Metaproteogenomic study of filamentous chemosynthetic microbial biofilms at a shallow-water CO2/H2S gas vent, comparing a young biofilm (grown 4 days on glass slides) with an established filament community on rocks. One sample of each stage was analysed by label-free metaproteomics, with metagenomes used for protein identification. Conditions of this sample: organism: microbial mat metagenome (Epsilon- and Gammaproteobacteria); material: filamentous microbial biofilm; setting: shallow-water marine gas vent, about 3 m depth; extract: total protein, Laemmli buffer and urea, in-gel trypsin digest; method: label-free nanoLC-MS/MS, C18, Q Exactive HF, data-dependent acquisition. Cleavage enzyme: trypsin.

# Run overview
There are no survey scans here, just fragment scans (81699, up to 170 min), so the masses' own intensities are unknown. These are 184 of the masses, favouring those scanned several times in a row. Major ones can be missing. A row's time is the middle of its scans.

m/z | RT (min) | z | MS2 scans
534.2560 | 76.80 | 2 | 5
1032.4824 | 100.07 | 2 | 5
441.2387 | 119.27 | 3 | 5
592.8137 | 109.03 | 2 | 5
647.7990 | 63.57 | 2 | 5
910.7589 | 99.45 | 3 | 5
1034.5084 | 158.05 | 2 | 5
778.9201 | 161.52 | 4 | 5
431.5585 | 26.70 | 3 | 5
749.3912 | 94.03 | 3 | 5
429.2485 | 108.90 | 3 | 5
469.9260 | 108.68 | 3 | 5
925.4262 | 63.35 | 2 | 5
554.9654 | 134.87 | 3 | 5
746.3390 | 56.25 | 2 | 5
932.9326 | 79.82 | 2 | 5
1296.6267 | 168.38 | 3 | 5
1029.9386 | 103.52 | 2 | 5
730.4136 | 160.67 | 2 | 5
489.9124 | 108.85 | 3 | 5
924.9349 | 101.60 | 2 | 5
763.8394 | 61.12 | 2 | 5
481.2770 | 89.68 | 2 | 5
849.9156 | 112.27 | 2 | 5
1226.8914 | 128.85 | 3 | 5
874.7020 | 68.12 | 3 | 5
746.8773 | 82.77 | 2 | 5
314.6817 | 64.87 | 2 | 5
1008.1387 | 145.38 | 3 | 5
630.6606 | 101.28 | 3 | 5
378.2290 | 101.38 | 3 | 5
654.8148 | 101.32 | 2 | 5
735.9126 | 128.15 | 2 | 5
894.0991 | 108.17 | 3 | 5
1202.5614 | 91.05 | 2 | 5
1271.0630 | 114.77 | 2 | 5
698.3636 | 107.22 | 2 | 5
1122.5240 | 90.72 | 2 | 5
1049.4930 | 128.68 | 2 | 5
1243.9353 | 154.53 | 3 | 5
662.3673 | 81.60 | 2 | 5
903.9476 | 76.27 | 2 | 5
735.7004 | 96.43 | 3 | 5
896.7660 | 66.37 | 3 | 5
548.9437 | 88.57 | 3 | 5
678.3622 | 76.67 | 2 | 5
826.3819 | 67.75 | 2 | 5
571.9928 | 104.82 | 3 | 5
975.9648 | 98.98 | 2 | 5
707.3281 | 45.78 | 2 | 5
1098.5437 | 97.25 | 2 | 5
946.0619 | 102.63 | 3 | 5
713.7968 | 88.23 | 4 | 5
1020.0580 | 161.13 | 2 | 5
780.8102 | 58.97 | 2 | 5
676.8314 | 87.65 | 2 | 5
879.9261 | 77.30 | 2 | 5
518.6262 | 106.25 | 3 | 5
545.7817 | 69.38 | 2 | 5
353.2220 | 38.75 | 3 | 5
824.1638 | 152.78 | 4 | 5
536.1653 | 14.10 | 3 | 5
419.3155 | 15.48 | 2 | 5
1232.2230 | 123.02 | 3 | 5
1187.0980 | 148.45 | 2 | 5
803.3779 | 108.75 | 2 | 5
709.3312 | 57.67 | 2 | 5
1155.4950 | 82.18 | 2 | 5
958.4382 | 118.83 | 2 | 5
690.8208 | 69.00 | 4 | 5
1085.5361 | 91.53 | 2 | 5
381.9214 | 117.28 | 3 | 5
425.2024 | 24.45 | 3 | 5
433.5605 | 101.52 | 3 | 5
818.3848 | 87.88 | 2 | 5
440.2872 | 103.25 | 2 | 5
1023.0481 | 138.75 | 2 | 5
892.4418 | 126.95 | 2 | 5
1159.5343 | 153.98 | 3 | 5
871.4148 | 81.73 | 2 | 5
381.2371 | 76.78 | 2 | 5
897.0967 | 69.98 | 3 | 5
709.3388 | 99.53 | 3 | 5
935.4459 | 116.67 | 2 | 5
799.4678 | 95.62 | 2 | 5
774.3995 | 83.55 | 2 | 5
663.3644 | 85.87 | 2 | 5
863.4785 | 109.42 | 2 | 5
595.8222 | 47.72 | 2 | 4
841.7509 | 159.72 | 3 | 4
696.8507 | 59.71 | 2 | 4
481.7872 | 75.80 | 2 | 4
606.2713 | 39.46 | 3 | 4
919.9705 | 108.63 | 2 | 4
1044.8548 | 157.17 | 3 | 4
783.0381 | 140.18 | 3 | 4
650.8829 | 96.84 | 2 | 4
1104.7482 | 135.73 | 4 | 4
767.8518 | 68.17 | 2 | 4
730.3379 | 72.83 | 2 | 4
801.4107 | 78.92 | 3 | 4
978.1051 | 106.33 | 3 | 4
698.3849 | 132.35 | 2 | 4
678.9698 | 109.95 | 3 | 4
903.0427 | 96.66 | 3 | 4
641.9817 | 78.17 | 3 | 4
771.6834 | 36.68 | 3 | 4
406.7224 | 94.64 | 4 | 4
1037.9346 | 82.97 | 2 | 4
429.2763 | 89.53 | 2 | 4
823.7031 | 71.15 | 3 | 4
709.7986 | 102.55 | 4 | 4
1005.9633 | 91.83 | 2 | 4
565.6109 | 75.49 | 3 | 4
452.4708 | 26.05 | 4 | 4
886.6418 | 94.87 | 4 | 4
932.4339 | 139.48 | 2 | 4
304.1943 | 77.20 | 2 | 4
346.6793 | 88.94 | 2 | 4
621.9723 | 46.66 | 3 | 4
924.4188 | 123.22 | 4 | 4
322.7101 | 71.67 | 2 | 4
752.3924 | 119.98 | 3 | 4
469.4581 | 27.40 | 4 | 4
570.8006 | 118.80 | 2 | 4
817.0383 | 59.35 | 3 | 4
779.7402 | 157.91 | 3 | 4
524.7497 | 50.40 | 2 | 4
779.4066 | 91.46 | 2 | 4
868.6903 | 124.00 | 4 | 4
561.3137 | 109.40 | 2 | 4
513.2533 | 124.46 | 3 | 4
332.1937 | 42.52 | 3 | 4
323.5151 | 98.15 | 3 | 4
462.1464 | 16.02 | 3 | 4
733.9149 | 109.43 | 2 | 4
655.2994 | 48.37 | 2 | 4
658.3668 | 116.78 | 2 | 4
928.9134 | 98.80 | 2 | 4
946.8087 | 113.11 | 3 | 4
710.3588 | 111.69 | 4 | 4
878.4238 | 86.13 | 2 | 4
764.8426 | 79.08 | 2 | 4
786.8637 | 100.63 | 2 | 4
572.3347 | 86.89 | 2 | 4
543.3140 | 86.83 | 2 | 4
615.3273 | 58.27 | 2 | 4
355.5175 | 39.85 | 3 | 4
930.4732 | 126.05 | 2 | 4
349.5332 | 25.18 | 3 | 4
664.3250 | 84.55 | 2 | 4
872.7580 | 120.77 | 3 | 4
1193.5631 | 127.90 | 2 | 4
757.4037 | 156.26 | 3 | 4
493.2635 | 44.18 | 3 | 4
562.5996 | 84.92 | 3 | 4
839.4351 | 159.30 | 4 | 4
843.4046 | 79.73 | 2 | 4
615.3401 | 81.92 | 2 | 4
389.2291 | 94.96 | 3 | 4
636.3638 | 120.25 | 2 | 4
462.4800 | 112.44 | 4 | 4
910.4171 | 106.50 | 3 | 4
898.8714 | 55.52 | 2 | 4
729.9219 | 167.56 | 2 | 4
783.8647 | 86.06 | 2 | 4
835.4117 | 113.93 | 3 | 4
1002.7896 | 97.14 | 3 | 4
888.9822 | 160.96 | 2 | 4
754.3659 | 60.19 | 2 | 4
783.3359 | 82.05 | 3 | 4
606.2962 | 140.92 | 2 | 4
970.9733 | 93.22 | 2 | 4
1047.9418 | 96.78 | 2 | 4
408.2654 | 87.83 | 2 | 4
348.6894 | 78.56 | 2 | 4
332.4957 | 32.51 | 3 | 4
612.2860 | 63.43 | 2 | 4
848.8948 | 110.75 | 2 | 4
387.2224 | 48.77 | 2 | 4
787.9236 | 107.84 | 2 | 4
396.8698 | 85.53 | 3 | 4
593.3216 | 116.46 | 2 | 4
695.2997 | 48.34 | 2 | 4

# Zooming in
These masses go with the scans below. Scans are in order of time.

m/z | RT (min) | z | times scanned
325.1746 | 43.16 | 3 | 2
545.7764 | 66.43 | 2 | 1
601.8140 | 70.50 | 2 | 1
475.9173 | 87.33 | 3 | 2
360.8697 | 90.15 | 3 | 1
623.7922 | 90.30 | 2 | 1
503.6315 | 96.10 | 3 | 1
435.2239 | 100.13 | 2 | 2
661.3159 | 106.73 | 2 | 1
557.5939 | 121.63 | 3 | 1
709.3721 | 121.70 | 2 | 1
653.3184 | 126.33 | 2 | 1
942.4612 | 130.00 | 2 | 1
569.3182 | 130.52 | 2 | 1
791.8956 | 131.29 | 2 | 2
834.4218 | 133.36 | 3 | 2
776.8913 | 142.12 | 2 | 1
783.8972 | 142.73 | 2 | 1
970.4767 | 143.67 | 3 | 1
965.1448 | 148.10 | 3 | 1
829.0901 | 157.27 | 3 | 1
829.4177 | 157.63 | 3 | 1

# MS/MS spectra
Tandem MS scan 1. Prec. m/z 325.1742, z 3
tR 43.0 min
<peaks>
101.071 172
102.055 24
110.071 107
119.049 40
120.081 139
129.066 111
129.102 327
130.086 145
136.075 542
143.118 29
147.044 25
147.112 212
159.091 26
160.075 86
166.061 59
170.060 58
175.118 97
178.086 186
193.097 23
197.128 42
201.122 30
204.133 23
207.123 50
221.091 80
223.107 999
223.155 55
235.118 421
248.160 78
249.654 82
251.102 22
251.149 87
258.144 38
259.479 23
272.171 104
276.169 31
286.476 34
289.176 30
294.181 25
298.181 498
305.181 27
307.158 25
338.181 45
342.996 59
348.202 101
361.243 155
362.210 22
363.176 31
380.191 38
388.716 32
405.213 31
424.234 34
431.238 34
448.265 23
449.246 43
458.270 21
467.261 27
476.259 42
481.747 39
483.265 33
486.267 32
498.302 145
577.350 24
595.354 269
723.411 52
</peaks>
Putative peptide: SYGAPHITK
Confidence: 99%
Lower-ranked matches: -
Labelled peaks:
<peaks>
101.071 172 "int. GA-CO"
102.055 24 "?"
110.071 107 "Imm-H"
119.049 40 "?"
120.081 139 "?"
129.066 111 "int. GA"
129.102 327 "y1-H2O"
130.086 145 "y1-NH3"
136.075 542 "Imm-Y"
143.118 29 "?"
147.044 25 "?"
147.112 212 "y1"
159.091 26 "?"
160.075 86 "?"
166.061 59 "?"
170.060 58 "?"
175.118 97 "?"
178.086 186 "?"
193.097 23 "int. YG-CO"
197.128 42 "?"
201.122 30 "?"
204.133 23 "?"
207.123 50 "int. PH-CO"
221.091 80 "int. YG"
223.107 999 "a2"
223.155 55 "int. HI-CO"
235.118 421 "int. PH"
248.160 78 "y2"
249.654 82 "y4²⁺"
251.102 22 "b2"
251.149 87 "int. HI"
258.144 38 "?"
259.479 23 "?"
272.171 104 "?"
276.169 31 "?"
286.476 34 "?"
289.176 30 "y5-H2O²⁺"
294.181 25 "?"
298.181 498 "y5²⁺"
305.181 27 "?"
307.158 25 "?"
338.181 45 "?"
342.996 59 "?"
348.202 101 "int. PHI"
361.243 155 "y3"
362.210 22 "y7²⁺"
363.176 31 "int. GAPH"
380.191 38 "?"
388.716 32 "?"
405.213 31 "?"
424.234 34 "?"
431.238 34 "?"
448.265 23 "?"
449.246 43 "int. PHIT"
458.270 21 "?"
467.261 27 "?"
476.259 42 "?"
481.747 39 "?"
483.265 33 "?"
486.267 32 "?"
498.302 145 "y4"
577.350 24 "?"
595.354 269 "y5"
723.411 52 "y7"
</peaks>

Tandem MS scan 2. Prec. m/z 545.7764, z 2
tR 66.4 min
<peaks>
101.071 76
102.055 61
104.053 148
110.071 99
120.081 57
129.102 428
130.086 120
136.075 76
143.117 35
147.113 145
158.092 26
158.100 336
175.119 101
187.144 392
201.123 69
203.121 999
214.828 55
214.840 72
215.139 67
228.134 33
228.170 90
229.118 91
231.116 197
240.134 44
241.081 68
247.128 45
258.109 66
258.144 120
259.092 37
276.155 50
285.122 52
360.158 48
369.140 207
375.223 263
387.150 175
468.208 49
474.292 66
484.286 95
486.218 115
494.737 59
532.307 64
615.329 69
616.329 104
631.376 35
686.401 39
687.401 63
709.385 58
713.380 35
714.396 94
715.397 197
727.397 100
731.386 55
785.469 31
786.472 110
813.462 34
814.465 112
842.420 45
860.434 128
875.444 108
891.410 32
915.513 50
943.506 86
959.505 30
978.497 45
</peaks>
Putative peptide: MVEEQVKLD
Confidence: 98%
Lower-ranked matches: -
Labelled peaks:
<peaks>
101.071 76 "Imm-Q"
102.055 61 "Imm-E"
104.053 148 "Imm-M"
110.071 99 "?"
120.081 57 "?"
129.102 428 "?"
130.086 120 "?"
136.075 76 "?"
143.117 35 "?"
147.113 145 "?"
158.092 26 "?"
158.100 336 "?"
175.119 101 "?"
187.144 392 "?"
201.123 69 "?"
203.121 999 "a2"
214.828 55 "?"
214.840 72 "?"
215.139 67 "?"
228.134 33 "?"
228.170 90 "?"
229.118 91 "y2-H2O"
231.116 197 "b2"
240.134 44 "?"
241.081 68 "?"
247.128 45 "y2"
258.109 66 "?"
258.144 120 "?"
259.092 37 "?"
276.155 50 "?"
285.122 52 "?"
360.158 48 "b3"
369.140 207 "int. EEQ-H2O"
375.223 263 "y3"
387.150 175 "int. EEQ"
468.208 49 "?"
474.292 66 "y4"
484.286 95 "?"
486.218 115 "int. VEEQ"
494.737 59 "?"
532.307 64 "?"
615.329 69 "?"
616.329 104 "?"
631.376 35 "?"
686.401 39 "?"
687.401 63 "?"
709.385 58 "?"
713.380 35 "y6-H2O"
714.396 94 "?"
715.397 197 "?"
727.397 100 "?"
731.386 55 "y6"
785.469 31 "?"
786.472 110 "?"
813.462 34 "?"
814.465 112 "?"
842.420 45 "y7-H2O"
860.434 128 "y7"
875.444 108 "?"
891.410 32 "?"
915.513 50 "?"
943.506 86 "?"
959.505 30 "y8"
978.497 45 "?"
</peaks>

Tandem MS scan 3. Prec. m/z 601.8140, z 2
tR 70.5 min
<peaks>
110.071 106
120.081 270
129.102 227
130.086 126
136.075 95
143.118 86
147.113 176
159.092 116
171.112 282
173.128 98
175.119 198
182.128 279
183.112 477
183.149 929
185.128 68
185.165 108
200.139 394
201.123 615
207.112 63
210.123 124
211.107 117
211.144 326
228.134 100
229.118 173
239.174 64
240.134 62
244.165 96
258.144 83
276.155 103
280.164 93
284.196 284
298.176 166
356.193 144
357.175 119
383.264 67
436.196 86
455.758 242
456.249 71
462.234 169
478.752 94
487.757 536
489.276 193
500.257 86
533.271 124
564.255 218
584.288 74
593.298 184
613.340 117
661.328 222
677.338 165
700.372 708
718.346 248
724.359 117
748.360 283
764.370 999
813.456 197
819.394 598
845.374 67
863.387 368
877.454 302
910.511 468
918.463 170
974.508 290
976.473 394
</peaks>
Putative peptide: EVPLSLQNM[Oxidation]R
Confidence: 99%
Lower-ranked matches: -
Labelled peaks:
<peaks>
110.071 106 "?"
120.081 270 "?"
129.102 227 "?"
130.086 126 "?"
136.075 95 "?"
143.118 86 "?"
147.113 176 "?"
159.092 116 "?"
171.112 282 "?"
173.128 98 "?"
175.119 198 "y1"
182.128 279 "?"
183.112 477 "?"
183.149 929 "?"
185.128 68 "?"
185.165 108 "?"
200.139 394 "?"
201.123 615 "a2"
207.112 63 "?"
210.123 124 "?"
211.107 117 "b2-H2O"
211.144 326 "?"
228.134 100 "?"
229.118 173 "b2"
239.174 64 "?"
240.134 62 "?"
244.165 96 "?"
258.144 83 "?"
276.155 103 "?"
280.164 93 "?"
284.196 284 "?"
298.176 166 "a3"
356.193 144 "int. LQN"
357.175 119 "?"
383.264 67 "?"
436.196 86 "y3"
455.758 242 "y8-CH4SO²⁺"
456.249 71 "?"
462.234 169 "?"
478.752 94 "y8-H2O²⁺"
487.757 536 "y8²⁺"
489.276 193 "?"
500.257 86 "y4-CH4SO"
533.271 124 "?"
564.255 218 "y4"
584.288 74 "?"
593.298 184 "precursor-NH3²⁺"
613.340 117 "y5-CH4SO"
661.328 222 "?"
677.338 165 "y5"
700.372 708 "y6-CH4SO"
718.346 248 "?"
724.359 117 "?"
748.360 283 "?"
764.370 999 "y6"
813.456 197 "y7-CH4SO"
819.394 598 "?"
845.374 67 "?"
863.387 368 "?"
877.454 302 "y7"
910.511 468 "y8-CH4SO"
918.463 170 "?"
974.508 290 "y8"
976.473 394 "?"
</peaks>

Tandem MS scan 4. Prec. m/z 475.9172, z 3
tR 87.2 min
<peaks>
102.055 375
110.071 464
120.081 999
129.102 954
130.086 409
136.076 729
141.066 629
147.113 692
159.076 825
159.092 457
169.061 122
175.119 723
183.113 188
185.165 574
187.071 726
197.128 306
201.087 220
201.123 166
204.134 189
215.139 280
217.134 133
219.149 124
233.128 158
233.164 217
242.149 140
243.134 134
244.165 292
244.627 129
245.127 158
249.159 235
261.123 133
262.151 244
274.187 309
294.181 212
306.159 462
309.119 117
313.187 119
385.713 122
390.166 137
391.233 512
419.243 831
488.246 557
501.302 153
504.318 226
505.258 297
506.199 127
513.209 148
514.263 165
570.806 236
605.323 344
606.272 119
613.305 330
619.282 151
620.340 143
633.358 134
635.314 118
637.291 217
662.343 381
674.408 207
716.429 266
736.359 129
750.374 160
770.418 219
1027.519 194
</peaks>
Putative peptide: unknown

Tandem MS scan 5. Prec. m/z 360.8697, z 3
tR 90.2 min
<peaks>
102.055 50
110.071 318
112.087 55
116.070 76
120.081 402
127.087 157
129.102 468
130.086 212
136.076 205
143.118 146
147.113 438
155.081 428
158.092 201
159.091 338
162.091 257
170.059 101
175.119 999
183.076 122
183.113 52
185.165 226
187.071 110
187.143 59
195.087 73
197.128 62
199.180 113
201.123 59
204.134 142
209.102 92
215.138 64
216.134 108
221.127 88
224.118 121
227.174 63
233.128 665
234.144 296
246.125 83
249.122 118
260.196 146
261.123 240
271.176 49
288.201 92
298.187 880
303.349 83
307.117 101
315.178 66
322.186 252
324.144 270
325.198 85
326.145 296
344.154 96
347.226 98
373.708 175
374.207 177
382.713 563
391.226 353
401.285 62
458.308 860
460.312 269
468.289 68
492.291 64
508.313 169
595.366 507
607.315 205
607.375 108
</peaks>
Putative peptide: EAVWHGLIR
Confidence: 99%
Lower-ranked matches: -
Labelled peaks:
<peaks>
102.055 50 "a1"
110.071 318 "Imm-H"
112.087 55 "Imm-R-NH3"
116.070 76 "?"
120.081 402 "?"
127.087 157 "?"
129.102 468 "?"
130.086 212 "?"
136.076 205 "?"
143.118 146 "?"
147.113 438 "?"
155.081 428 "?"
158.092 201 "y1-NH3"
159.091 338 "Imm-W"
162.091 257 "?"
170.059 101 "?"
175.119 999 "y1"
183.076 122 "b2-H2O"
183.113 52 "?"
185.165 226 "?"
187.071 110 "?"
187.143 59 "?"
195.087 73 "?"
197.128 62 "?"
199.180 113 "?"
201.123 59 "?"
204.134 142 "?"
209.102 92 "?"
215.138 64 "?"
216.134 108 "?"
221.127 88 "?"
224.118 121 "?"
227.174 63 "?"
233.128 665 "?"
234.144 296 "?"
246.125 83 "?"
249.122 118 "?"
260.196 146 "?"
261.123 240 "?"
271.176 49 "y2-NH3"
288.201 92 "y2"
298.187 880 "y5²⁺"
303.349 83 "?"
307.117 101 "?"
315.178 66 "?"
322.186 252 "?"
324.144 270 "?"
325.198 85 "?"
326.145 296 "?"
344.154 96 "?"
347.226 98 "?"
373.708 175 "?"
374.207 177 "?"
382.713 563 "y6-NH3²⁺"
391.226 353 "y6²⁺"
401.285 62 "y3"
458.308 860 "y4"
460.312 269 "?"
468.289 68 "?"
492.291 64 "?"
508.313 169 "?"
595.366 507 "y5"
607.315 205 "?"
607.375 108 "?"
</peaks>

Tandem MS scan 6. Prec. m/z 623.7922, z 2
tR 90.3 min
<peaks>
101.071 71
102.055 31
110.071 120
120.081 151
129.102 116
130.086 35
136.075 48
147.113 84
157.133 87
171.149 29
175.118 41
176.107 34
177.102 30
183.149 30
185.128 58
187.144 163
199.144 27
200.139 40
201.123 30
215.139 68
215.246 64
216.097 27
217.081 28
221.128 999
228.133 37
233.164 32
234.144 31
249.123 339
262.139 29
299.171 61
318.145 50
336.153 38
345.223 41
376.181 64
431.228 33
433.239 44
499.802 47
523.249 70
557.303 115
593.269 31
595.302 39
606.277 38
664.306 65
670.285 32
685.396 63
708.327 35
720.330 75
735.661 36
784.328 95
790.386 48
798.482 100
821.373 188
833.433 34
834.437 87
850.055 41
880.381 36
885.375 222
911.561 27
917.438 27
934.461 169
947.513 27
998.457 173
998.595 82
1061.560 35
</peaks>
Putative peptide: TFLTNM[Oxidation]FNDK
Confidence: 99%
Lower-ranked matches: -
Labelled peaks:
<peaks>
101.071 71 "?"
102.055 31 "?"
110.071 120 "?"
120.081 151 "Imm-F"
129.102 116 "y1-H2O"
130.086 35 "y1-NH3"
136.075 48 "?"
147.113 84 "y1"
157.133 87 "?"
171.149 29 "?"
175.118 41 "?"
176.107 34 "?"
177.102 30 "?"
183.149 30 "?"
185.128 58 "?"
187.144 163 "int. LT-CO"
199.144 27 "?"
200.139 40 "?"
201.123 30 "?"
215.139 68 "int. LT"
215.246 64 "?"
216.097 27 "int. TN"
217.081 28 "?"
221.128 999 "a2"
228.133 37 "?"
233.164 32 "?"
234.144 31 "?"
249.123 339 "b2"
262.139 29 "y2"
299.171 61 "?"
318.145 50 "?"
336.153 38 "?"
345.223 41 "?"
376.181 64 "y3"
431.228 33 "?"
433.239 44 "?"
499.802 47 "?"
523.249 70 "y4"
557.303 115 "?"
593.269 31 "?"
595.302 39 "?"
606.277 38 "?"
664.306 65 "?"
670.285 32 "y5"
685.396 63 "?"
708.327 35 "?"
720.330 75 "y6-CH4SO"
735.661 36 "?"
784.328 95 "y6"
790.386 48 "?"
798.482 100 "?"
821.373 188 "y7-CH4SO"
833.433 34 "?"
834.437 87 "?"
850.055 41 "?"
880.381 36 "?"
885.375 222 "y7"
911.561 27 "?"
917.438 27 "?"
934.461 169 "y8-CH4SO"
947.513 27 "?"
998.457 173 "y8"
998.595 82 "?"
1061.560 35 "?"
</peaks>

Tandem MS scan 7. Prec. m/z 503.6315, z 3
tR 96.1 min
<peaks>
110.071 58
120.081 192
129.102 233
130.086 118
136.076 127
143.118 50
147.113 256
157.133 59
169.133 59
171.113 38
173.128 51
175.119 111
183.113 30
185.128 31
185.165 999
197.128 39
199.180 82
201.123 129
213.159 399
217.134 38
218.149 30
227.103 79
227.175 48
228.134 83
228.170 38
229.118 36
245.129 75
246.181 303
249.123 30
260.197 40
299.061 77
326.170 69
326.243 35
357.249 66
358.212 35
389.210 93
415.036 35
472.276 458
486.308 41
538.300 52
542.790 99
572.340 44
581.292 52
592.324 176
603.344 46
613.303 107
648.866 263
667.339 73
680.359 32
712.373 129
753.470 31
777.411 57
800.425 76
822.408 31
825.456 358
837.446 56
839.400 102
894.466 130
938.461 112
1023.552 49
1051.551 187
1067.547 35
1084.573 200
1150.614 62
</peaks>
Putative peptide: VILVGNLGRDPEVK
Confidence: 99%
Lower-ranked matches: -
Labelled peaks:
<peaks>
110.071 58 "?"
120.081 192 "?"
129.102 233 "y1-H2O"
130.086 118 "y1-NH3"
136.076 127 "?"
143.118 50 "int. LG-CO"
147.113 256 "y1"
157.133 59 "?"
169.133 59 "?"
171.113 38 "int. LG"
173.128 51 "?"
175.119 111 "?"
183.113 30 "?"
185.128 31 "?"
185.165 999 "a2"
197.128 39 "?"
199.180 82 "int. IL-CO"
201.123 129 "int. EV-CO"
213.159 399 "b2"
217.134 38 "?"
218.149 30 "?"
227.103 79 "int. PE"
227.175 48 "int. IL"
228.134 83 "int. NL"
228.170 38 "y2-H2O"
229.118 36 "int. EV"
245.129 75 "?"
246.181 303 "y2"
249.123 30 "?"
260.197 40 "?"
299.061 77 "?"
326.170 69 "int. PEV"
326.243 35 "b3"
357.249 66 "?"
358.212 35 "?"
389.210 93 "?"
415.036 35 "?"
472.276 458 "y4"
486.308 41 "?"
538.300 52 "?"
542.790 99 "y10²⁺"
572.340 44 "?"
581.292 52 "?"
592.324 176 "y11²⁺"
603.344 46 "?"
613.303 107 "?"
648.866 263 "y12²⁺"
667.339 73 "?"
680.359 32 "?"
712.373 129 "?"
753.470 31 "?"
777.411 57 "?"
800.425 76 "y7"
822.408 31 "?"
825.456 358 "?"
837.446 56 "?"
839.400 102 "?"
894.466 130 "?"
938.461 112 "?"
1023.552 49 "?"
1051.551 187 "?"
1067.547 35 "y10-NH3"
1084.573 200 "y10"
1150.614 62 "?"
</peaks>

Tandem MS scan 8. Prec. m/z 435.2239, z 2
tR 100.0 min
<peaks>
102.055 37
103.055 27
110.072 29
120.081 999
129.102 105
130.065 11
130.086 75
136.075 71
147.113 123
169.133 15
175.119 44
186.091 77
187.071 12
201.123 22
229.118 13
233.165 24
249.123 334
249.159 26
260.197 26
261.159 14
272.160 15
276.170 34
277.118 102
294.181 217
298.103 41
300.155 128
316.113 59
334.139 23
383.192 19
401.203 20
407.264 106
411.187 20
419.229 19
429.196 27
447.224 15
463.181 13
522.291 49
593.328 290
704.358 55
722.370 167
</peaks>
Putative peptide: FEADLFK
Confidence: 99%
Lower-ranked matches: -
Labelled peaks:
<peaks>
102.055 37 "Imm-E"
103.055 27 "?"
110.072 29 "?"
120.081 999 "Imm-F"
129.102 105 "y1-H2O"
130.065 11 "?"
130.086 75 "y1-NH3"
136.075 71 "?"
147.113 123 "y1"
169.133 15 "?"
175.119 44 "?"
186.091 77 "?"
187.071 12 "int. AD"
201.123 22 "int. DL-CO"
229.118 13 "int. DL"
233.165 24 "int. LF-CO"
249.123 334 "a2"
249.159 26 "?"
260.197 26 "?"
261.159 14 "int. LF"
272.160 15 "?"
276.170 34 "y2-H2O"
277.118 102 "b2"
294.181 217 "y2"
298.103 41 "int. EAD-H2O"
300.155 128 "int. ADL"
316.113 59 "int. EAD"
334.139 23 "?"
383.192 19 "?"
401.203 20 "?"
407.264 106 "y3"
411.187 20 "?"
419.229 19 "?"
429.196 27 "int. EADL"
447.224 15 "int. ADLF"
463.181 13 "b4"
522.291 49 "y4"
593.328 290 "y5"
704.358 55 "y6-H2O"
722.370 167 "y6"
</peaks>

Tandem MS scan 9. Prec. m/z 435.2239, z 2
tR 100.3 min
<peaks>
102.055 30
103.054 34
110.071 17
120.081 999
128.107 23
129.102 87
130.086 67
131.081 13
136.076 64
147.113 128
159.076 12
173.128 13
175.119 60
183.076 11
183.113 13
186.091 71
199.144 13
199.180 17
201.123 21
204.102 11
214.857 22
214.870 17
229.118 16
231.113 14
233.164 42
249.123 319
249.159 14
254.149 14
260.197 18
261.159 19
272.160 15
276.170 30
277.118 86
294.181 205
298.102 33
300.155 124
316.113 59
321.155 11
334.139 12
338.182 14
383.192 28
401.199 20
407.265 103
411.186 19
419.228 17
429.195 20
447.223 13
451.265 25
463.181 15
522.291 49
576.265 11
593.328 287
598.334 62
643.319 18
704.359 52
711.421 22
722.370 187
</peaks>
Same precursor as scan 8 and at about the same time. The peaks in common include scan 8's b2, b4, y1, y2, y3, y4, y5 and y6.
Putative peptide: FEADLFK
Confidence: 99%
Lower-ranked matches: -
Labelled peaks:
<peaks>
102.055 30 "Imm-E"
103.054 34 "?"
110.071 17 "?"
120.081 999 "Imm-F"
128.107 23 "?"
129.102 87 "y1-H2O"
130.086 67 "y1-NH3"
131.081 13 "?"
136.076 64 "?"
147.113 128 "y1"
159.076 12 "?"
173.128 13 "?"
175.119 60 "?"
183.076 11 "?"
183.113 13 "?"
186.091 71 "?"
199.144 13 "?"
199.180 17 "?"
201.123 21 "int. DL-CO"
204.102 11 "?"
214.857 22 "?"
214.870 17 "?"
229.118 16 "int. DL"
231.113 14 "?"
233.164 42 "int. LF-CO"
249.123 319 "a2"
249.159 14 "?"
254.149 14 "?"
260.197 18 "?"
261.159 19 "int. LF"
272.160 15 "?"
276.170 30 "y2-H2O"
277.118 86 "b2"
294.181 205 "y2"
298.102 33 "int. EAD-H2O"
300.155 124 "int. ADL"
316.113 59 "int. EAD"
321.155 11 "?"
334.139 12 "?"
338.182 14 "?"
383.192 28 "?"
401.199 20 "?"
407.265 103 "y3"
411.186 19 "?"
419.228 17 "?"
429.195 20 "int. EADL"
447.223 13 "int. ADLF"
451.265 25 "?"
463.181 15 "b4"
522.291 49 "y4"
576.265 11 "b5"
593.328 287 "y5"
598.334 62 "?"
643.319 18 "?"
704.359 52 "y6-H2O"
711.421 22 "?"
722.370 187 "y6"
</peaks>

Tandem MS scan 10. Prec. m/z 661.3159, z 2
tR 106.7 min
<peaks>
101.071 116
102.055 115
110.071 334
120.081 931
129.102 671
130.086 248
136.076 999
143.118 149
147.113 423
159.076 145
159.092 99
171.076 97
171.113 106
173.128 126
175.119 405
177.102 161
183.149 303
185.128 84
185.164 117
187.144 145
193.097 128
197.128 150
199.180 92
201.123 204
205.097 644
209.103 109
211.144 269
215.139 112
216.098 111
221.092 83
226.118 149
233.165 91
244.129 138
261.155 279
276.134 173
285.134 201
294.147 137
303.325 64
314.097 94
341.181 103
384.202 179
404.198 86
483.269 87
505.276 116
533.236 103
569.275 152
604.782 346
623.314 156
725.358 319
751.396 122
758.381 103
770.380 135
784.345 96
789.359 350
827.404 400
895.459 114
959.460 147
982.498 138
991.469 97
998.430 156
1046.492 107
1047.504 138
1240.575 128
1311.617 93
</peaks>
Putative peptide: FGASGLGYFQM[Oxidation]K
Confidence: 99%
Lower-ranked matches: -
Labelled peaks:
<peaks>
101.071 116 "Imm-Q"
102.055 115 "?"
110.071 334 "?"
120.081 931 "Imm-F"
129.102 671 "y1-H2O"
130.086 248 "y1-NH3"
136.076 999 "Imm-Y"
143.118 149 "?"
147.113 423 "y1"
159.076 145 "?"
159.092 99 "?"
171.076 97 "?"
171.113 106 "?"
173.128 126 "?"
175.119 405 "?"
177.102 161 "a2"
183.149 303 "?"
185.128 84 "?"
185.164 117 "?"
187.144 145 "?"
193.097 128 "?"
197.128 150 "?"
199.180 92 "?"
201.123 204 "?"
205.097 644 "b2"
209.103 109 "?"
211.144 269 "?"
215.139 112 "?"
216.098 111 "int. GAS"
221.092 83 "?"
226.118 149 "?"
233.165 91 "?"
244.129 138 "?"
261.155 279 "?"
276.134 173 "b3"
285.134 201 "?"
294.147 137 "y2"
303.325 64 "?"
314.097 94 "?"
341.181 103 "?"
384.202 179 "?"
404.198 86 "y3-H2O"
483.269 87 "?"
505.276 116 "y4-CH4SO"
533.236 103 "?"
569.275 152 "y4"
604.782 346 "?"
623.314 156 "?"
725.358 319 "y6-CH4SO"
751.396 122 "?"
758.381 103 "?"
770.380 135 "?"
784.345 96 "?"
789.359 350 "y6"
827.404 400 "?"
895.459 114 "?"
959.460 147 "y8"
982.498 138 "y9-CH4SO"
991.469 97 "?"
998.430 156 "?"
1046.492 107 "y9"
1047.504 138 "y9 isotope"
1240.575 128 "?"
1311.617 93 "?"
</peaks>

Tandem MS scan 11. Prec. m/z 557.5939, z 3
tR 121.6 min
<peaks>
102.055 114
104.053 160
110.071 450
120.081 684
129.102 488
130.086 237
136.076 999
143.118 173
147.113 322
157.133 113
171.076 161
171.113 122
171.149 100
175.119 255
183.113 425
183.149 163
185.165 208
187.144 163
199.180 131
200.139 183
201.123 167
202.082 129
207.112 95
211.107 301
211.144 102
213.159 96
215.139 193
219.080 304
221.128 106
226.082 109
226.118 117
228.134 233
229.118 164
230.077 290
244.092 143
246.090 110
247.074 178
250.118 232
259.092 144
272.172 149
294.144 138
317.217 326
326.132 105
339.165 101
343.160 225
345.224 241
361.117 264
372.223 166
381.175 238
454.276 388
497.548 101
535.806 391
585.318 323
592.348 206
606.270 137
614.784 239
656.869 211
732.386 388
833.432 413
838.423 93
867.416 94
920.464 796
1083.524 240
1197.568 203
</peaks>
Putative peptide: LNDMNYSTFMHGLK
Confidence: 99%
Lower-ranked matches: -
Labelled peaks:
<peaks>
102.055 114 "?"
104.053 160 "Imm-M"
110.071 450 "Imm-H"
120.081 684 "Imm-F"
129.102 488 "y1-H2O"
130.086 237 "y1-NH3"
136.076 999 "Imm-Y"
143.118 173 "int. GL-CO"
147.113 322 "y1"
157.133 113 "?"
171.076 161 "?"
171.113 122 "int. GL"
171.149 100 "?"
175.119 255 "?"
183.113 425 "?"
183.149 163 "?"
185.165 208 "?"
187.144 163 "?"
199.180 131 "?"
200.139 183 "a2"
201.123 167 "?"
202.082 129 "int. ND-CO"
207.112 95 "?"
211.107 301 "b2-NH3"
211.144 102 "?"
213.159 96 "?"
215.139 193 "?"
219.080 304 "int. DM-CO"
221.128 106 "?"
226.082 109 "?"
226.118 117 "?"
228.134 233 "b2"
229.118 164 "?"
230.077 290 "int. ND"
244.092 143 "?"
246.090 110 "int. MN"
247.074 178 "int. DM"
250.118 232 "?"
259.092 144 "?"
272.172 149 "?"
294.144 138 "?"
317.217 326 "y3"
326.132 105 "b3-NH3"
339.165 101 "?"
343.160 225 "b3"
345.224 241 "?"
361.117 264 "int. NDM"
372.223 166 "?"
381.175 238 "?"
454.276 388 "y4"
497.548 101 "?"
535.806 391 "?"
585.318 323 "y5"
592.348 206 "?"
606.270 137 "?"
614.784 239 "?"
656.869 211 "?"
732.386 388 "y6"
833.432 413 "y7"
838.423 93 "?"
867.416 94 "?"
920.464 796 "y8"
1083.524 240 "y9"
1197.568 203 "y10"
</peaks>

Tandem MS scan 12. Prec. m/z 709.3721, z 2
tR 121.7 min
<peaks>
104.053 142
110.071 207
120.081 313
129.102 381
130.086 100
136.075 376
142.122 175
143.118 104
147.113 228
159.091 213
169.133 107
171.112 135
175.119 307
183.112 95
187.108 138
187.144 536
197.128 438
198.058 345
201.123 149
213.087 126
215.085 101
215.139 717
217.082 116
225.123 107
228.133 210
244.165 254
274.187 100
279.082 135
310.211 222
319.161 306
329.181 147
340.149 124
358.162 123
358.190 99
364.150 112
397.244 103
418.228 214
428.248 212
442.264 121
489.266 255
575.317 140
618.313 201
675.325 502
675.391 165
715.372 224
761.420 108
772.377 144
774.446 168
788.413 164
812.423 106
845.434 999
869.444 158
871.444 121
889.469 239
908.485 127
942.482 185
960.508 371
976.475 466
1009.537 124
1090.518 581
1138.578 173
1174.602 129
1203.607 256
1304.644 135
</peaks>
Putative peptide: ITLNMGLGEAVGDK
Confidence: 99%
Lower-ranked matches: -
Labelled peaks:
<peaks>
104.053 142 "Imm-M"
110.071 207 "?"
120.081 313 "?"
129.102 381 "y1-H2O"
130.086 100 "y1-NH3"
136.075 376 "?"
142.122 175 "?"
143.118 104 "int. GL-CO"
147.113 228 "y1"
159.091 213 "?"
169.133 107 "?"
171.112 135 "int. GL"
175.119 307 "?"
183.112 95 "?"
187.108 138 "?"
187.144 536 "a2"
197.128 438 "b2-H2O"
198.058 345 "?"
201.123 149 "?"
213.087 126 "?"
215.085 101 "?"
215.139 717 "b2"
217.082 116 "?"
225.123 107 "?"
228.133 210 "int. LN"
244.165 254 "?"
274.187 100 "?"
279.082 135 "?"
310.211 222 "b3-H2O"
319.161 306 "y3"
329.181 147 "int. TLN"
340.149 124 "?"
358.162 123 "?"
358.190 99 "?"
364.150 112 "?"
397.244 103 "?"
418.228 214 "y4"
428.248 212 "?"
442.264 121 "b4"
489.266 255 "y5"
575.317 140 "?"
618.313 201 "y6"
675.325 502 "y7"
675.391 165 "?"
715.372 224 "?"
761.420 108 "?"
772.377 144 "?"
774.446 168 "?"
788.413 164 "y8"
812.423 106 "?"
845.434 999 "y9"
869.444 158 "?"
871.444 121 "?"
889.469 239 "?"
908.485 127 "?"
942.482 185 "?"
960.508 371 "?"
976.475 466 "y10"
1009.537 124 "?"
1090.518 581 "y11"
1138.578 173 "?"
1174.602 129 "?"
1203.607 256 "y12"
1304.644 135 "y13"
</peaks>

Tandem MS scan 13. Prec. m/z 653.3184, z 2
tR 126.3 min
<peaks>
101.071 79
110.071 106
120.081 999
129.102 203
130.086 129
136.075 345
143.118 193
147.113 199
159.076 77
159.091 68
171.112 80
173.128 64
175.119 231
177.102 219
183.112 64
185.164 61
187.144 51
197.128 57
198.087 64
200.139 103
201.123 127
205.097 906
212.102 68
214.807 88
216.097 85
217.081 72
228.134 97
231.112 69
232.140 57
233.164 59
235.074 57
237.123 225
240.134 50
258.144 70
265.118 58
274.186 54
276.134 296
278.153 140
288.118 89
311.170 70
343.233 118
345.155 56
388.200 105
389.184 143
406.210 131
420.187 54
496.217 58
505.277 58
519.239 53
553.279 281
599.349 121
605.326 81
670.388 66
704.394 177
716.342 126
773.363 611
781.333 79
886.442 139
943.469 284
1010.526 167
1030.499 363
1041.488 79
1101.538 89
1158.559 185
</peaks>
Against scan 10, the neutral mass is about 16.00 Da lighter. Shared peaks include scan 10's b2, b3 and y1. Moved by the same mass: that scan's y2 to 278.153, y4 to 553.279, y6 to 773.363, y8 to 943.469, y9 to 1030.499.
Putative peptide: FGASGLGYFQMK
Confidence: 99%
Lower-ranked matches: -
Labelled peaks:
<peaks>
101.071 79 "Imm-Q"
110.071 106 "?"
120.081 999 "Imm-F"
129.102 203 "y1-H2O"
130.086 129 "y1-NH3"
136.075 345 "Imm-Y"
143.118 193 "int. GL-CO"
147.113 199 "y1"
159.076 77 "int. AS"
159.091 68 "?"
171.112 80 "int. GL"
173.128 64 "?"
175.119 231 "?"
177.102 219 "a2"
183.112 64 "?"
185.164 61 "?"
187.144 51 "?"
197.128 57 "?"
198.087 64 "int. GAS-H2O"
200.139 103 "?"
201.123 127 "?"
205.097 906 "b2"
212.102 68 "?"
214.807 88 "?"
216.097 85 "int. GAS"
217.081 72 "?"
228.134 97 "int. GLG"
231.112 69 "?"
232.140 57 "?"
233.164 59 "?"
235.074 57 "?"
237.123 225 "?"
240.134 50 "int. SGL-H2O"
258.144 70 "int. SGL"
265.118 58 "?"
274.186 54 "?"
276.134 296 "b3"
278.153 140 "y2"
288.118 89 "?"
311.170 70 "?"
343.233 118 "?"
345.155 56 "b4-H2O"
388.200 105 "y3-H2O"
389.184 143 "y3-NH3"
406.210 131 "y3"
420.187 54 "b5"
496.217 58 "int. GYFQ"
505.277 58 "?"
519.239 53 "?"
553.279 281 "y4"
599.349 121 "?"
605.326 81 "?"
670.388 66 "?"
704.394 177 "?"
716.342 126 "y5"
773.363 611 "y6"
781.333 79 "?"
886.442 139 "y7"
943.469 284 "y8"
1010.526 167 "?"
1030.499 363 "y9"
1041.488 79 "?"
1101.538 89 "y10"
1158.559 185 "y11"
</peaks>

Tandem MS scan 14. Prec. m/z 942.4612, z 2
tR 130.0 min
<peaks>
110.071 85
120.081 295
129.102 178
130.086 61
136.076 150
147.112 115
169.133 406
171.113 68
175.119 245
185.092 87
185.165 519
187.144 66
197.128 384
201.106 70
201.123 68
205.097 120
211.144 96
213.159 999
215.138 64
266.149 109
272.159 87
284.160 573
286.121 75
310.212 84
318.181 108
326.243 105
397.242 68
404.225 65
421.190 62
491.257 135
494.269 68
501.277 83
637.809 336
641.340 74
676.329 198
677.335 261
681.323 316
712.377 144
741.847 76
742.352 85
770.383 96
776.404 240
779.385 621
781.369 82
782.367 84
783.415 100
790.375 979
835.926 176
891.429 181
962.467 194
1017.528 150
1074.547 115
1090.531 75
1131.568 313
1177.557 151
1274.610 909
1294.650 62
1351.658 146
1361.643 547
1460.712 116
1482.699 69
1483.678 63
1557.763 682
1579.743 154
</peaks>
Putative peptide: FGVPMGYGGPHAAFFATR via the M+1 peak
Confidence: 99%
Lower-ranked matches: -
Labelled peaks:
<peaks>
110.071 85 "Imm-H"
120.081 295 "Imm-F"
129.102 178 "?"
130.086 61 "?"
136.076 150 "Imm-Y"
147.112 115 "?"
169.133 406 "?"
171.113 68 "?"
175.119 245 "y1"
185.092 87 "?"
185.165 519 "?"
187.144 66 "?"
197.128 384 "?"
201.106 70 "?"
201.123 68 "?"
205.097 120 "b2"
211.144 96 "?"
213.159 999 "?"
215.138 64 "?"
266.149 109 "?"
272.159 87 "?"
284.160 573 "?"
286.121 75 "int. PMG"
310.212 84 "?"
318.181 108 "?"
326.243 105 "?"
397.242 68 "?"
404.225 65 "?"
421.190 62 "?"
491.257 135 "?"
494.269 68 "y4"
501.277 83 "?"
637.809 336 "?"
641.340 74 "y5"
676.329 198 "y13²⁺"
677.335 261 "?"
681.323 316 "?"
712.377 144 "y6"
741.847 76 "y14²⁺"
742.352 85 "y14²⁺ isotope"
770.383 96 "?"
776.404 240 "?"
779.385 621 "?"
781.369 82 "y15-H2O²⁺"
782.367 84 "?"
783.415 100 "y7"
790.375 979 "y15²⁺"
835.926 176 "?"
891.429 181 "?"
962.467 194 "?"
1017.528 150 "y9"
1074.547 115 "y10"
1090.531 75 "?"
1131.568 313 "y11"
1177.557 151 "?"
1274.610 909 "?"
1294.650 62 "?"
1351.658 146 "y13"
1361.643 547 "?"
1460.712 116 "?"
1482.699 69 "y14"
1483.678 63 "?"
1557.763 682 "?"
1579.743 154 "y15"
</peaks>

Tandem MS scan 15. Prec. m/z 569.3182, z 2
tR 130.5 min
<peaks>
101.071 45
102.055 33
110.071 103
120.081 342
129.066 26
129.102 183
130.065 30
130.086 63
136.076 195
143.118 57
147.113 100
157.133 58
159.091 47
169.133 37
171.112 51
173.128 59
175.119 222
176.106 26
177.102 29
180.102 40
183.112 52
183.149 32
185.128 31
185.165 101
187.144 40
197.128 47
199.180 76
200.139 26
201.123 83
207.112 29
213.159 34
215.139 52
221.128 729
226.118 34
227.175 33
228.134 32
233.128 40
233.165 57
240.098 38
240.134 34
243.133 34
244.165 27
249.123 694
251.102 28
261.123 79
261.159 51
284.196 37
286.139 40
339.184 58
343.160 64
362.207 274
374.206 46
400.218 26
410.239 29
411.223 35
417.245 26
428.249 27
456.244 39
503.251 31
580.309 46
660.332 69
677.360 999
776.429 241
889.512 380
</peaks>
Putative peptide: TFLVPYIER
Confidence: 95%
Lower-ranked matches: -
Labelled peaks:
<peaks>
101.071 45 "?"
102.055 33 "Imm-E"
110.071 103 "?"
120.081 342 "Imm-F"
129.066 26 "?"
129.102 183 "?"
130.065 30 "?"
130.086 63 "?"
136.076 195 "Imm-Y"
143.118 57 "?"
147.113 100 "?"
157.133 58 "?"
159.091 47 "?"
169.133 37 "int. VP-CO"
171.112 51 "?"
173.128 59 "?"
175.119 222 "y1"
176.106 26 "?"
177.102 29 "?"
180.102 40 "?"
183.112 52 "?"
183.149 32 "?"
185.128 31 "?"
185.165 101 "int. LV-CO"
187.144 40 "?"
197.128 47 "int. VP"
199.180 76 "?"
200.139 26 "?"
201.123 83 "?"
207.112 29 "?"
213.159 34 "int. LV"
215.139 52 "int. IE-CO"
221.128 729 "a2"
226.118 34 "?"
227.175 33 "?"
228.134 32 "?"
233.128 40 "int. PY-CO"
233.165 57 "int. FL-CO"
240.098 38 "?"
240.134 34 "?"
243.133 34 "int. IE"
244.165 27 "?"
249.123 694 "b2"
251.102 28 "?"
261.123 79 "int. PY"
261.159 51 "int. FL"
284.196 37 "?"
286.139 40 "?"
339.184 58 "y5²⁺"
343.160 64 "?"
362.207 274 "b3"
374.206 46 "int. PYI"
400.218 26 "y3-NH3"
410.239 29 "?"
411.223 35 "?"
417.245 26 "y3"
428.249 27 "?"
456.244 39 "?"
503.251 31 "int. PYIE"
580.309 46 "y4"
660.332 69 "y5-NH3"
677.360 999 "y5"
776.429 241 "y6"
889.512 380 "y7"
</peaks>

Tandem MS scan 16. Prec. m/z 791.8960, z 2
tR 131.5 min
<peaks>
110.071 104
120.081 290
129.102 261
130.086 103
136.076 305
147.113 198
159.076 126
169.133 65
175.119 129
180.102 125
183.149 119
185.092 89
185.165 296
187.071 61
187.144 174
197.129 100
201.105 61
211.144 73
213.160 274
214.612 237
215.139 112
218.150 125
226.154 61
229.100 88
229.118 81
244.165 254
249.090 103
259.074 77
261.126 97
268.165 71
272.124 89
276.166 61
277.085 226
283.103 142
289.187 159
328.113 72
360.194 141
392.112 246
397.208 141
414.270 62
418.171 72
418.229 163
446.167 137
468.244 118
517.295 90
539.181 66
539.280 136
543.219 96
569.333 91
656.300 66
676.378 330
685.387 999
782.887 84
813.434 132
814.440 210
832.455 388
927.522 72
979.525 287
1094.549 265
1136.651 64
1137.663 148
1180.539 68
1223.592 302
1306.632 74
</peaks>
Putative peptide: no reliable match

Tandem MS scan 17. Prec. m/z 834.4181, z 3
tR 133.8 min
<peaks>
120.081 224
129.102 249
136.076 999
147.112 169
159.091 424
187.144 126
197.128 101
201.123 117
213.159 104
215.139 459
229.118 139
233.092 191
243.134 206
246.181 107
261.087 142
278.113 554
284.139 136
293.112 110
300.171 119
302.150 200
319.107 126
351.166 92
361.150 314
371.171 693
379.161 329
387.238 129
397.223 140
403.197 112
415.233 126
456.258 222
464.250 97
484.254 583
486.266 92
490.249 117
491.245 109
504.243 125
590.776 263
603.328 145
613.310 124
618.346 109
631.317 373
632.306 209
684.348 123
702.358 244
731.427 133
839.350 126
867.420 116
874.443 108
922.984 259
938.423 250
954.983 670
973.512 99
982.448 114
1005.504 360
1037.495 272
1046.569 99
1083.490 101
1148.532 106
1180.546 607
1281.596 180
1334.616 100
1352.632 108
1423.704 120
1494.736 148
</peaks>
Putative peptide: YNTITPGFIATEM[Oxidation]TDVLKDEVK
Confidence: 99%
Lower-ranked matches: -
Labelled peaks:
<peaks>
120.081 224 "Imm-F"
129.102 249 "y1-H2O"
136.076 999 "Imm-Y"
147.112 169 "y1"
159.091 424 "?"
187.144 126 "?"
197.128 101 "?"
201.123 117 "?"
213.159 104 "?"
215.139 459 "?"
229.118 139 "?"
233.092 191 "?"
243.134 206 "?"
246.181 107 "y2"
261.087 142 "b2-NH3"
278.113 554 "b2"
284.139 136 "?"
293.112 110 "?"
300.171 119 "?"
302.150 200 "int. PGF"
319.107 126 "?"
351.166 92 "a3"
361.150 314 "b3-H2O"
371.171 693 "?"
379.161 329 "b3"
387.238 129 "?"
397.223 140 "?"
403.197 112 "int. TPGF"
415.233 126 "int. PGFI"
456.258 222 "?"
464.250 97 "?"
484.254 583 "?"
486.266 92 "?"
490.249 117 "y4"
491.245 109 "?"
504.243 125 "?"
590.776 263 "?"
603.328 145 "?"
613.310 124 "?"
618.346 109 "y5"
631.317 373 "?"
632.306 209 "?"
684.348 123 "?"
702.358 244 "?"
731.427 133 "y6"
839.350 126 "?"
867.420 116 "?"
874.443 108 "?"
922.984 259 "y17-CH4SO²⁺"
938.423 250 "?"
954.983 670 "y17²⁺"
973.512 99 "y18-CH4SO²⁺"
982.448 114 "?"
1005.504 360 "y18²⁺"
1037.495 272 "?"
1046.569 99 "y9"
1083.490 101 "?"
1148.532 106 "?"
1180.546 607 "?"
1281.596 180 "?"
1334.616 100 "?"
1352.632 108 "?"
1423.704 120 "y12"
1494.736 148 "y13"
</peaks>

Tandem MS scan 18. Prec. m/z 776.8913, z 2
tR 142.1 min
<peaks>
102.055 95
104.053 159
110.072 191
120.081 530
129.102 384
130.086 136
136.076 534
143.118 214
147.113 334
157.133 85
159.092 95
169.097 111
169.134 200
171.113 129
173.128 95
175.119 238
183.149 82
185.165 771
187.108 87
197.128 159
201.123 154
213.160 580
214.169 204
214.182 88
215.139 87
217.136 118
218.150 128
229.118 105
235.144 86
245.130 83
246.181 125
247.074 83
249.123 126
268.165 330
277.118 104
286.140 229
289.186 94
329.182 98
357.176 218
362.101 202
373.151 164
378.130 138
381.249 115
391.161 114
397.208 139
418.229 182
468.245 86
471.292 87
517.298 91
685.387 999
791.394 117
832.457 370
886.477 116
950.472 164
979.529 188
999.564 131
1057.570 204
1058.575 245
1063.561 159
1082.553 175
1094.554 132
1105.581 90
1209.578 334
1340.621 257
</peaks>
Putative peptide: VLMDDFFPAVEAAK
Confidence: 99%
Lower-ranked matches: -
Labelled peaks:
<peaks>
102.055 95 "Imm-E"
104.053 159 "Imm-M"
110.072 191 "?"
120.081 530 "Imm-F"
129.102 384 "y1-H2O"
130.086 136 "y1-NH3"
136.076 534 "?"
143.118 214 "int. AV-CO"
147.113 334 "y1"
157.133 85 "?"
159.092 95 "?"
169.097 111 "int. PA"
169.134 200 "?"
171.113 129 "int. AV"
173.128 95 "?"
175.119 238 "?"
183.149 82 "?"
185.165 771 "a2"
187.108 87 "?"
197.128 159 "?"
201.123 154 "y2-NH3"
213.160 580 "b2"
214.169 204 "?"
214.182 88 "?"
215.139 87 "?"
217.136 118 "int. LM-CO"
218.150 128 "y2"
229.118 105 "int. VE"
235.144 86 "?"
245.130 83 "int. LM"
246.181 125 "?"
247.074 83 "int. MD"
249.123 126 "?"
268.165 330 "int. PAV"
277.118 104 "?"
286.140 229 "?"
289.186 94 "y3"
329.182 98 "?"
357.176 218 "?"
362.101 202 "int. MDD"
373.151 164 "?"
378.130 138 "int. DDF"
381.249 115 "?"
391.161 114 "?"
397.208 139 "int. PAVE"
418.229 182 "y4"
468.245 86 "int. PAVEA"
471.292 87 "?"
517.298 91 "y5"
685.387 999 "y7"
791.394 117 "?"
832.457 370 "y8"
886.477 116 "?"
950.472 164 "?"
979.529 188 "y9"
999.564 131 "?"
1057.570 204 "?"
1058.575 245 "?"
1063.561 159 "?"
1082.553 175 "?"
1094.554 132 "y10"
1105.581 90 "?"
1209.578 334 "y11"
1340.621 257 "y12"
</peaks>

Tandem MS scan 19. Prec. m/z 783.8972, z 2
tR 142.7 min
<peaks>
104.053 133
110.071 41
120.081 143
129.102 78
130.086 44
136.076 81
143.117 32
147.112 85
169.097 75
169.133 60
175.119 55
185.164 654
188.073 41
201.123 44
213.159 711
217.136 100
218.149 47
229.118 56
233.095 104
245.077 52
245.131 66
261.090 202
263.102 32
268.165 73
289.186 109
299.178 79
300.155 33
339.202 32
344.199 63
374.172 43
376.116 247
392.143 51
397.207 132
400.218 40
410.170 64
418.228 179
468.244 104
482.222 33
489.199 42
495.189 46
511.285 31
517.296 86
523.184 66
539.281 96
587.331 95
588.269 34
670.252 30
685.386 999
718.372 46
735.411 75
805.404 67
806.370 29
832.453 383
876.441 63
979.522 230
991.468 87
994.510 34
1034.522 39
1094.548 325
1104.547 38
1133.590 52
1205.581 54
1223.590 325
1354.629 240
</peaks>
Putative peptide: unassigned

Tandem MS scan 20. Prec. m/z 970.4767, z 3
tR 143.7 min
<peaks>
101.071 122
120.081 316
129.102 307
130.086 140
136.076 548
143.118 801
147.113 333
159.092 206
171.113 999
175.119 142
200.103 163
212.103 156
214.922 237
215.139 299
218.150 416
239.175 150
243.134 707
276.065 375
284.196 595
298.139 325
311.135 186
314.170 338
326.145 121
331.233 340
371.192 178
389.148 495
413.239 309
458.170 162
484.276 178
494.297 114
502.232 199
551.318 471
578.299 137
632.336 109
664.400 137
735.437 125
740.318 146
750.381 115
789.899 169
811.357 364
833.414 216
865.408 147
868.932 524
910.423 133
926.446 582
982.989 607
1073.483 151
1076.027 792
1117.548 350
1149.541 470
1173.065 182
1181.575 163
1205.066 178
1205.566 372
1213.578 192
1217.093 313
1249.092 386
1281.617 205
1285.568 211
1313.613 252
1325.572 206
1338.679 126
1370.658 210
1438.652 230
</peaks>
Putative peptide: AVIEAQM[Oxidation]WLDASWENREEAIGYLAK
Confidence: 99%
Lower-ranked matches: -
Labelled peaks:
<peaks>
101.071 122 "Imm-Q"
120.081 316 "?"
129.102 307 "y1-H2O"
130.086 140 "y1-NH3"
136.076 548 "Imm-Y"
143.118 801 "a2"
147.113 333 "y1"
159.092 206 "Imm-W"
171.113 999 "b2"
175.119 142 "?"
200.103 163 "int. AQ"
212.103 156 "?"
214.922 237 "?"
215.139 299 "int. IE-CO"
218.150 416 "y2"
239.175 150 "?"
243.134 707 "int. IE"
276.065 375 "?"
284.196 595 "b3"
298.139 325 "?"
311.135 186 "?"
314.170 338 "int. IEA"
326.145 121 "?"
331.233 340 "y3"
371.192 178 "int. EAIG"
389.148 495 "?"
413.239 309 "b4"
458.170 162 "?"
484.276 178 "b5"
494.297 114 "y4"
502.232 199 "?"
551.318 471 "y5"
578.299 137 "?"
632.336 109 "y11²⁺"
664.400 137 "y6"
735.437 125 "y7"
740.318 146 "?"
750.381 115 "?"
789.899 169 "y13²⁺"
811.357 364 "?"
833.414 216 "y14²⁺"
865.408 147 "?"
868.932 524 "y15²⁺"
910.423 133 "?"
926.446 582 "y16²⁺"
982.989 607 "y17²⁺"
1073.483 151 "?"
1076.027 792 "y18²⁺"
1117.548 350 "y19-CH4SO²⁺"
1149.541 470 "y19²⁺"
1173.065 182 "?"
1181.575 163 "y20-CH4SO²⁺"
1205.066 178 "y20-NH3²⁺"
1205.566 372 "y20-NH3²⁺ isotope"
1213.578 192 "y20²⁺"
1217.093 313 "y21-CH4SO²⁺"
1249.092 386 "y21²⁺"
1281.617 205 "y22-CH4SO²⁺"
1285.568 211 "?"
1313.613 252 "y22²⁺"
1325.572 206 "?"
1338.679 126 "?"
1370.658 210 "?"
1438.652 230 "?"
</peaks>

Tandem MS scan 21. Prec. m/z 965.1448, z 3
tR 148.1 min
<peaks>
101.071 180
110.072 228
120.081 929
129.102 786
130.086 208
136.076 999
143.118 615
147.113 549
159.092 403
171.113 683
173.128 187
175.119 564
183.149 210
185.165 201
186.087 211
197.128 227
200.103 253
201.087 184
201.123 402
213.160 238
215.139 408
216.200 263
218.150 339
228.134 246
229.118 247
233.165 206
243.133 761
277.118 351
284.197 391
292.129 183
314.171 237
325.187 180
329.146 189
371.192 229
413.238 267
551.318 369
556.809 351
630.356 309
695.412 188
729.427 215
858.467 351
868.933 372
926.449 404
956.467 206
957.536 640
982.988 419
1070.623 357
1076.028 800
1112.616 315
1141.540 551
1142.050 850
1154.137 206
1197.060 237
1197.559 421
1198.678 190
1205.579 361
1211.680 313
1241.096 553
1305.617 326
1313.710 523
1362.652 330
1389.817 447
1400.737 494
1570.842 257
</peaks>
Compared with scan 20, the neutral mass is about 16.00 Da lighter. The peaks in common include that scan's b4, y1, y2, y5, y15²⁺, y16²⁺, y17²⁺ and y18²⁺. Moved by the same mass, divided by the ion's charge: that scan's y19²⁺ to 1141.540, y20²⁺ to 1205.579, y21²⁺ to 1241.096, y22²⁺ to 1305.617.
Putative peptide: AVIEAQMWLDASWENREEAIGYLAK
Confidence: 99%
Lower-ranked matches: -
Labelled peaks:
<peaks>
101.071 180 "Imm-Q"
110.072 228 "?"
120.081 929 "?"
129.102 786 "y1-H2O"
130.086 208 "y1-NH3"
136.076 999 "Imm-Y"
143.118 615 "a2"
147.113 549 "y1"
159.092 403 "Imm-W"
171.113 683 "b2"
173.128 187 "?"
175.119 564 "?"
183.149 210 "?"
185.165 201 "?"
186.087 211 "?"
197.128 227 "?"
200.103 253 "?"
201.087 184 "?"
201.123 402 "y2-NH3"
213.160 238 "?"
215.139 408 "?"
216.200 263 "?"
218.150 339 "y2"
228.134 246 "?"
229.118 247 "?"
233.165 206 "?"
243.133 761 "?"
277.118 351 "?"
284.197 391 "b3"
292.129 183 "?"
314.171 237 "int. IEA"
325.187 180 "?"
329.146 189 "int. EAQ"
371.192 229 "int. EAIG"
413.238 267 "b4"
551.318 369 "y5"
556.809 351 "?"
630.356 309 "?"
695.412 188 "?"
729.427 215 "?"
858.467 351 "?"
868.933 372 "y15²⁺"
926.449 404 "y16²⁺"
956.467 206 "?"
957.536 640 "?"
982.988 419 "y17²⁺"
1070.623 357 "?"
1076.028 800 "y18²⁺"
1112.616 315 "?"
1141.540 551 "y19²⁺"
1142.050 850 "y19²⁺ isotope"
1154.137 206 "?"
1197.060 237 "y20-NH3²⁺"
1197.559 421 "y20-NH3²⁺ isotope"
1198.678 190 "?"
1205.579 361 "y20²⁺"
1211.680 313 "?"
1241.096 553 "y21²⁺"
1305.617 326 "y22²⁺"
1313.710 523 "?"
1362.652 330 "?"
1389.817 447 "?"
1400.737 494 "?"
1570.842 257 "?"
</peaks>

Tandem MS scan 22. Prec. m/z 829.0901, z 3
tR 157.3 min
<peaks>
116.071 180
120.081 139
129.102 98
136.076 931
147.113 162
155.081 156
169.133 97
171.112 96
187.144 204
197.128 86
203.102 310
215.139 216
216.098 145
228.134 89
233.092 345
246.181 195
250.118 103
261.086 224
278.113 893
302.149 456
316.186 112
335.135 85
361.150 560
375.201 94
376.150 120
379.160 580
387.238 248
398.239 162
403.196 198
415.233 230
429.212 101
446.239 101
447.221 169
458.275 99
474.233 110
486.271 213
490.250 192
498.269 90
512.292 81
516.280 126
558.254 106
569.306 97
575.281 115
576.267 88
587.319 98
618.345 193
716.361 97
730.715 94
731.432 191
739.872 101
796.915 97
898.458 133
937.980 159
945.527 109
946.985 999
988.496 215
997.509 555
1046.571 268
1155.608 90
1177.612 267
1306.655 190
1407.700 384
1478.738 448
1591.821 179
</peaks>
Compared with scan 17, the neutral mass is about 15.98 Da lighter. The peaks in common include scan 17's b2, b3, y1, y2, y4, y5, y6 and y9. Moved by the same mass, divided by the ion's charge: that scan's y12 to 1407.700, y13 to 1478.738, y17²⁺ to 946.985, y18²⁺ to 997.509.
Putative peptide: YNTITPGFIATEMTDVLKDEVK
Confidence: 99%
Lower-ranked matches: -
Labelled peaks:
<peaks>
116.071 180 "?"
120.081 139 "Imm-F"
129.102 98 "y1-H2O"
136.076 931 "Imm-Y"
147.113 162 "y1"
155.081 156 "int. PG"
169.133 97 "?"
171.112 96 "?"
187.144 204 "int. TI-CO"
197.128 86 "int. TI-H2O"
203.102 310 "?"
215.139 216 "int. TI"
216.098 145 "int. NT"
228.134 89 "?"
233.092 345 "?"
246.181 195 "y2"
250.118 103 "a2"
261.086 224 "b2-NH3"
278.113 893 "b2"
302.149 456 "int. PGF"
316.186 112 "int. TIT"
335.135 85 "?"
361.150 560 "b3-H2O"
375.201 94 "?"
376.150 120 "?"
379.160 580 "b3"
387.238 248 "?"
398.239 162 "?"
403.196 198 "int. TPGF"
415.233 230 "int. PGFI"
429.212 101 "?"
446.239 101 "?"
447.221 169 "?"
458.275 99 "?"
474.233 110 "b4-H2O"
486.271 213 "int. PGFIA"
490.250 192 "y4"
498.269 90 "?"
512.292 81 "?"
516.280 126 "?"
558.254 106 "?"
569.306 97 "?"
575.281 115 "b5-H2O"
576.267 88 "b5-NH3"
587.319 98 "int. PGFIAT"
618.345 193 "y5"
716.361 97 "?"
730.715 94 "?"
731.432 191 "y6"
739.872 101 "y13²⁺"
796.915 97 "?"
898.458 133 "y16²⁺"
937.980 159 "y17-H2O²⁺"
945.527 109 "y8"
946.985 999 "y17²⁺"
988.496 215 "y18-H2O²⁺"
997.509 555 "y18²⁺"
1046.571 268 "y9"
1155.608 90 "?"
1177.612 267 "y10"
1306.655 190 "y11"
1407.700 384 "y12"
1478.738 448 "y13"
1591.821 179 "y14"
</peaks>

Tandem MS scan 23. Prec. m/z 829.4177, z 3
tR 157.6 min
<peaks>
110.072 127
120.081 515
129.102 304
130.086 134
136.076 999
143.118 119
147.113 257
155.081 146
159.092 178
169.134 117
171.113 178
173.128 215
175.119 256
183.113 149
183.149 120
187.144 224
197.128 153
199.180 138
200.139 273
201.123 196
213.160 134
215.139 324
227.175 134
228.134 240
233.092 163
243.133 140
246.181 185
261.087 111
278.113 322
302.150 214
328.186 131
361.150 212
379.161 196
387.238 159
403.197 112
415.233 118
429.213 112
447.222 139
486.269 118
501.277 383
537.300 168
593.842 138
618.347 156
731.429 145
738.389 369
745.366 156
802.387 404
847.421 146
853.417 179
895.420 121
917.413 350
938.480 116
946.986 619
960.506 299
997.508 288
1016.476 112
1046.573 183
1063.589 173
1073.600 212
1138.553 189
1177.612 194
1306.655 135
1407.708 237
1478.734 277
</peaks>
Putative peptide: no confident match

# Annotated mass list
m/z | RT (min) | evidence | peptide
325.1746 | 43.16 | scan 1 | SYGAPHITK
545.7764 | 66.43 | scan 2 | MVEEQVKLD
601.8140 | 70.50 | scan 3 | EVPLSLQNM[Oxidation]R
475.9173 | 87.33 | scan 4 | no label
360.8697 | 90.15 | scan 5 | EAVWHGLIR
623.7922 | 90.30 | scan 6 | TFLTNM[Oxidation]FNDK
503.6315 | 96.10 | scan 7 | VILVGNLGRDPEVK
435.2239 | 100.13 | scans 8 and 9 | FEADLFK
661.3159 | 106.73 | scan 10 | FGASGLGYFQM[Oxidation]K
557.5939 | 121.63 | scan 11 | LNDMNYSTFMHGLK
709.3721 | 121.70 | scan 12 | ITLNMGLGEAVGDK
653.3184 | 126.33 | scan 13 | FGASGLGYFQMK
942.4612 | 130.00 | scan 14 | FGVPMGYGGPHAAFFATR via the M+1 peak
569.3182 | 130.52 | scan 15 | TFLVPYIER
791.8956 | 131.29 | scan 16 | no label
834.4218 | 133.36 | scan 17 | YNTITPGFIATEM[Oxidation]TDVLKDEVK
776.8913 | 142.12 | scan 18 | VLMDDFFPAVEAAK
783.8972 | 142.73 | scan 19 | no label
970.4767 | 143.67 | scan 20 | AVIEAQM[Oxidation]WLDASWENREEAIGYLAK
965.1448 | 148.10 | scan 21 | AVIEAQMWLDASWENREEAIGYLAK
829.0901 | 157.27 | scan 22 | YNTITPGFIATEMTDVLKDEVK
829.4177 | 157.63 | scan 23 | no label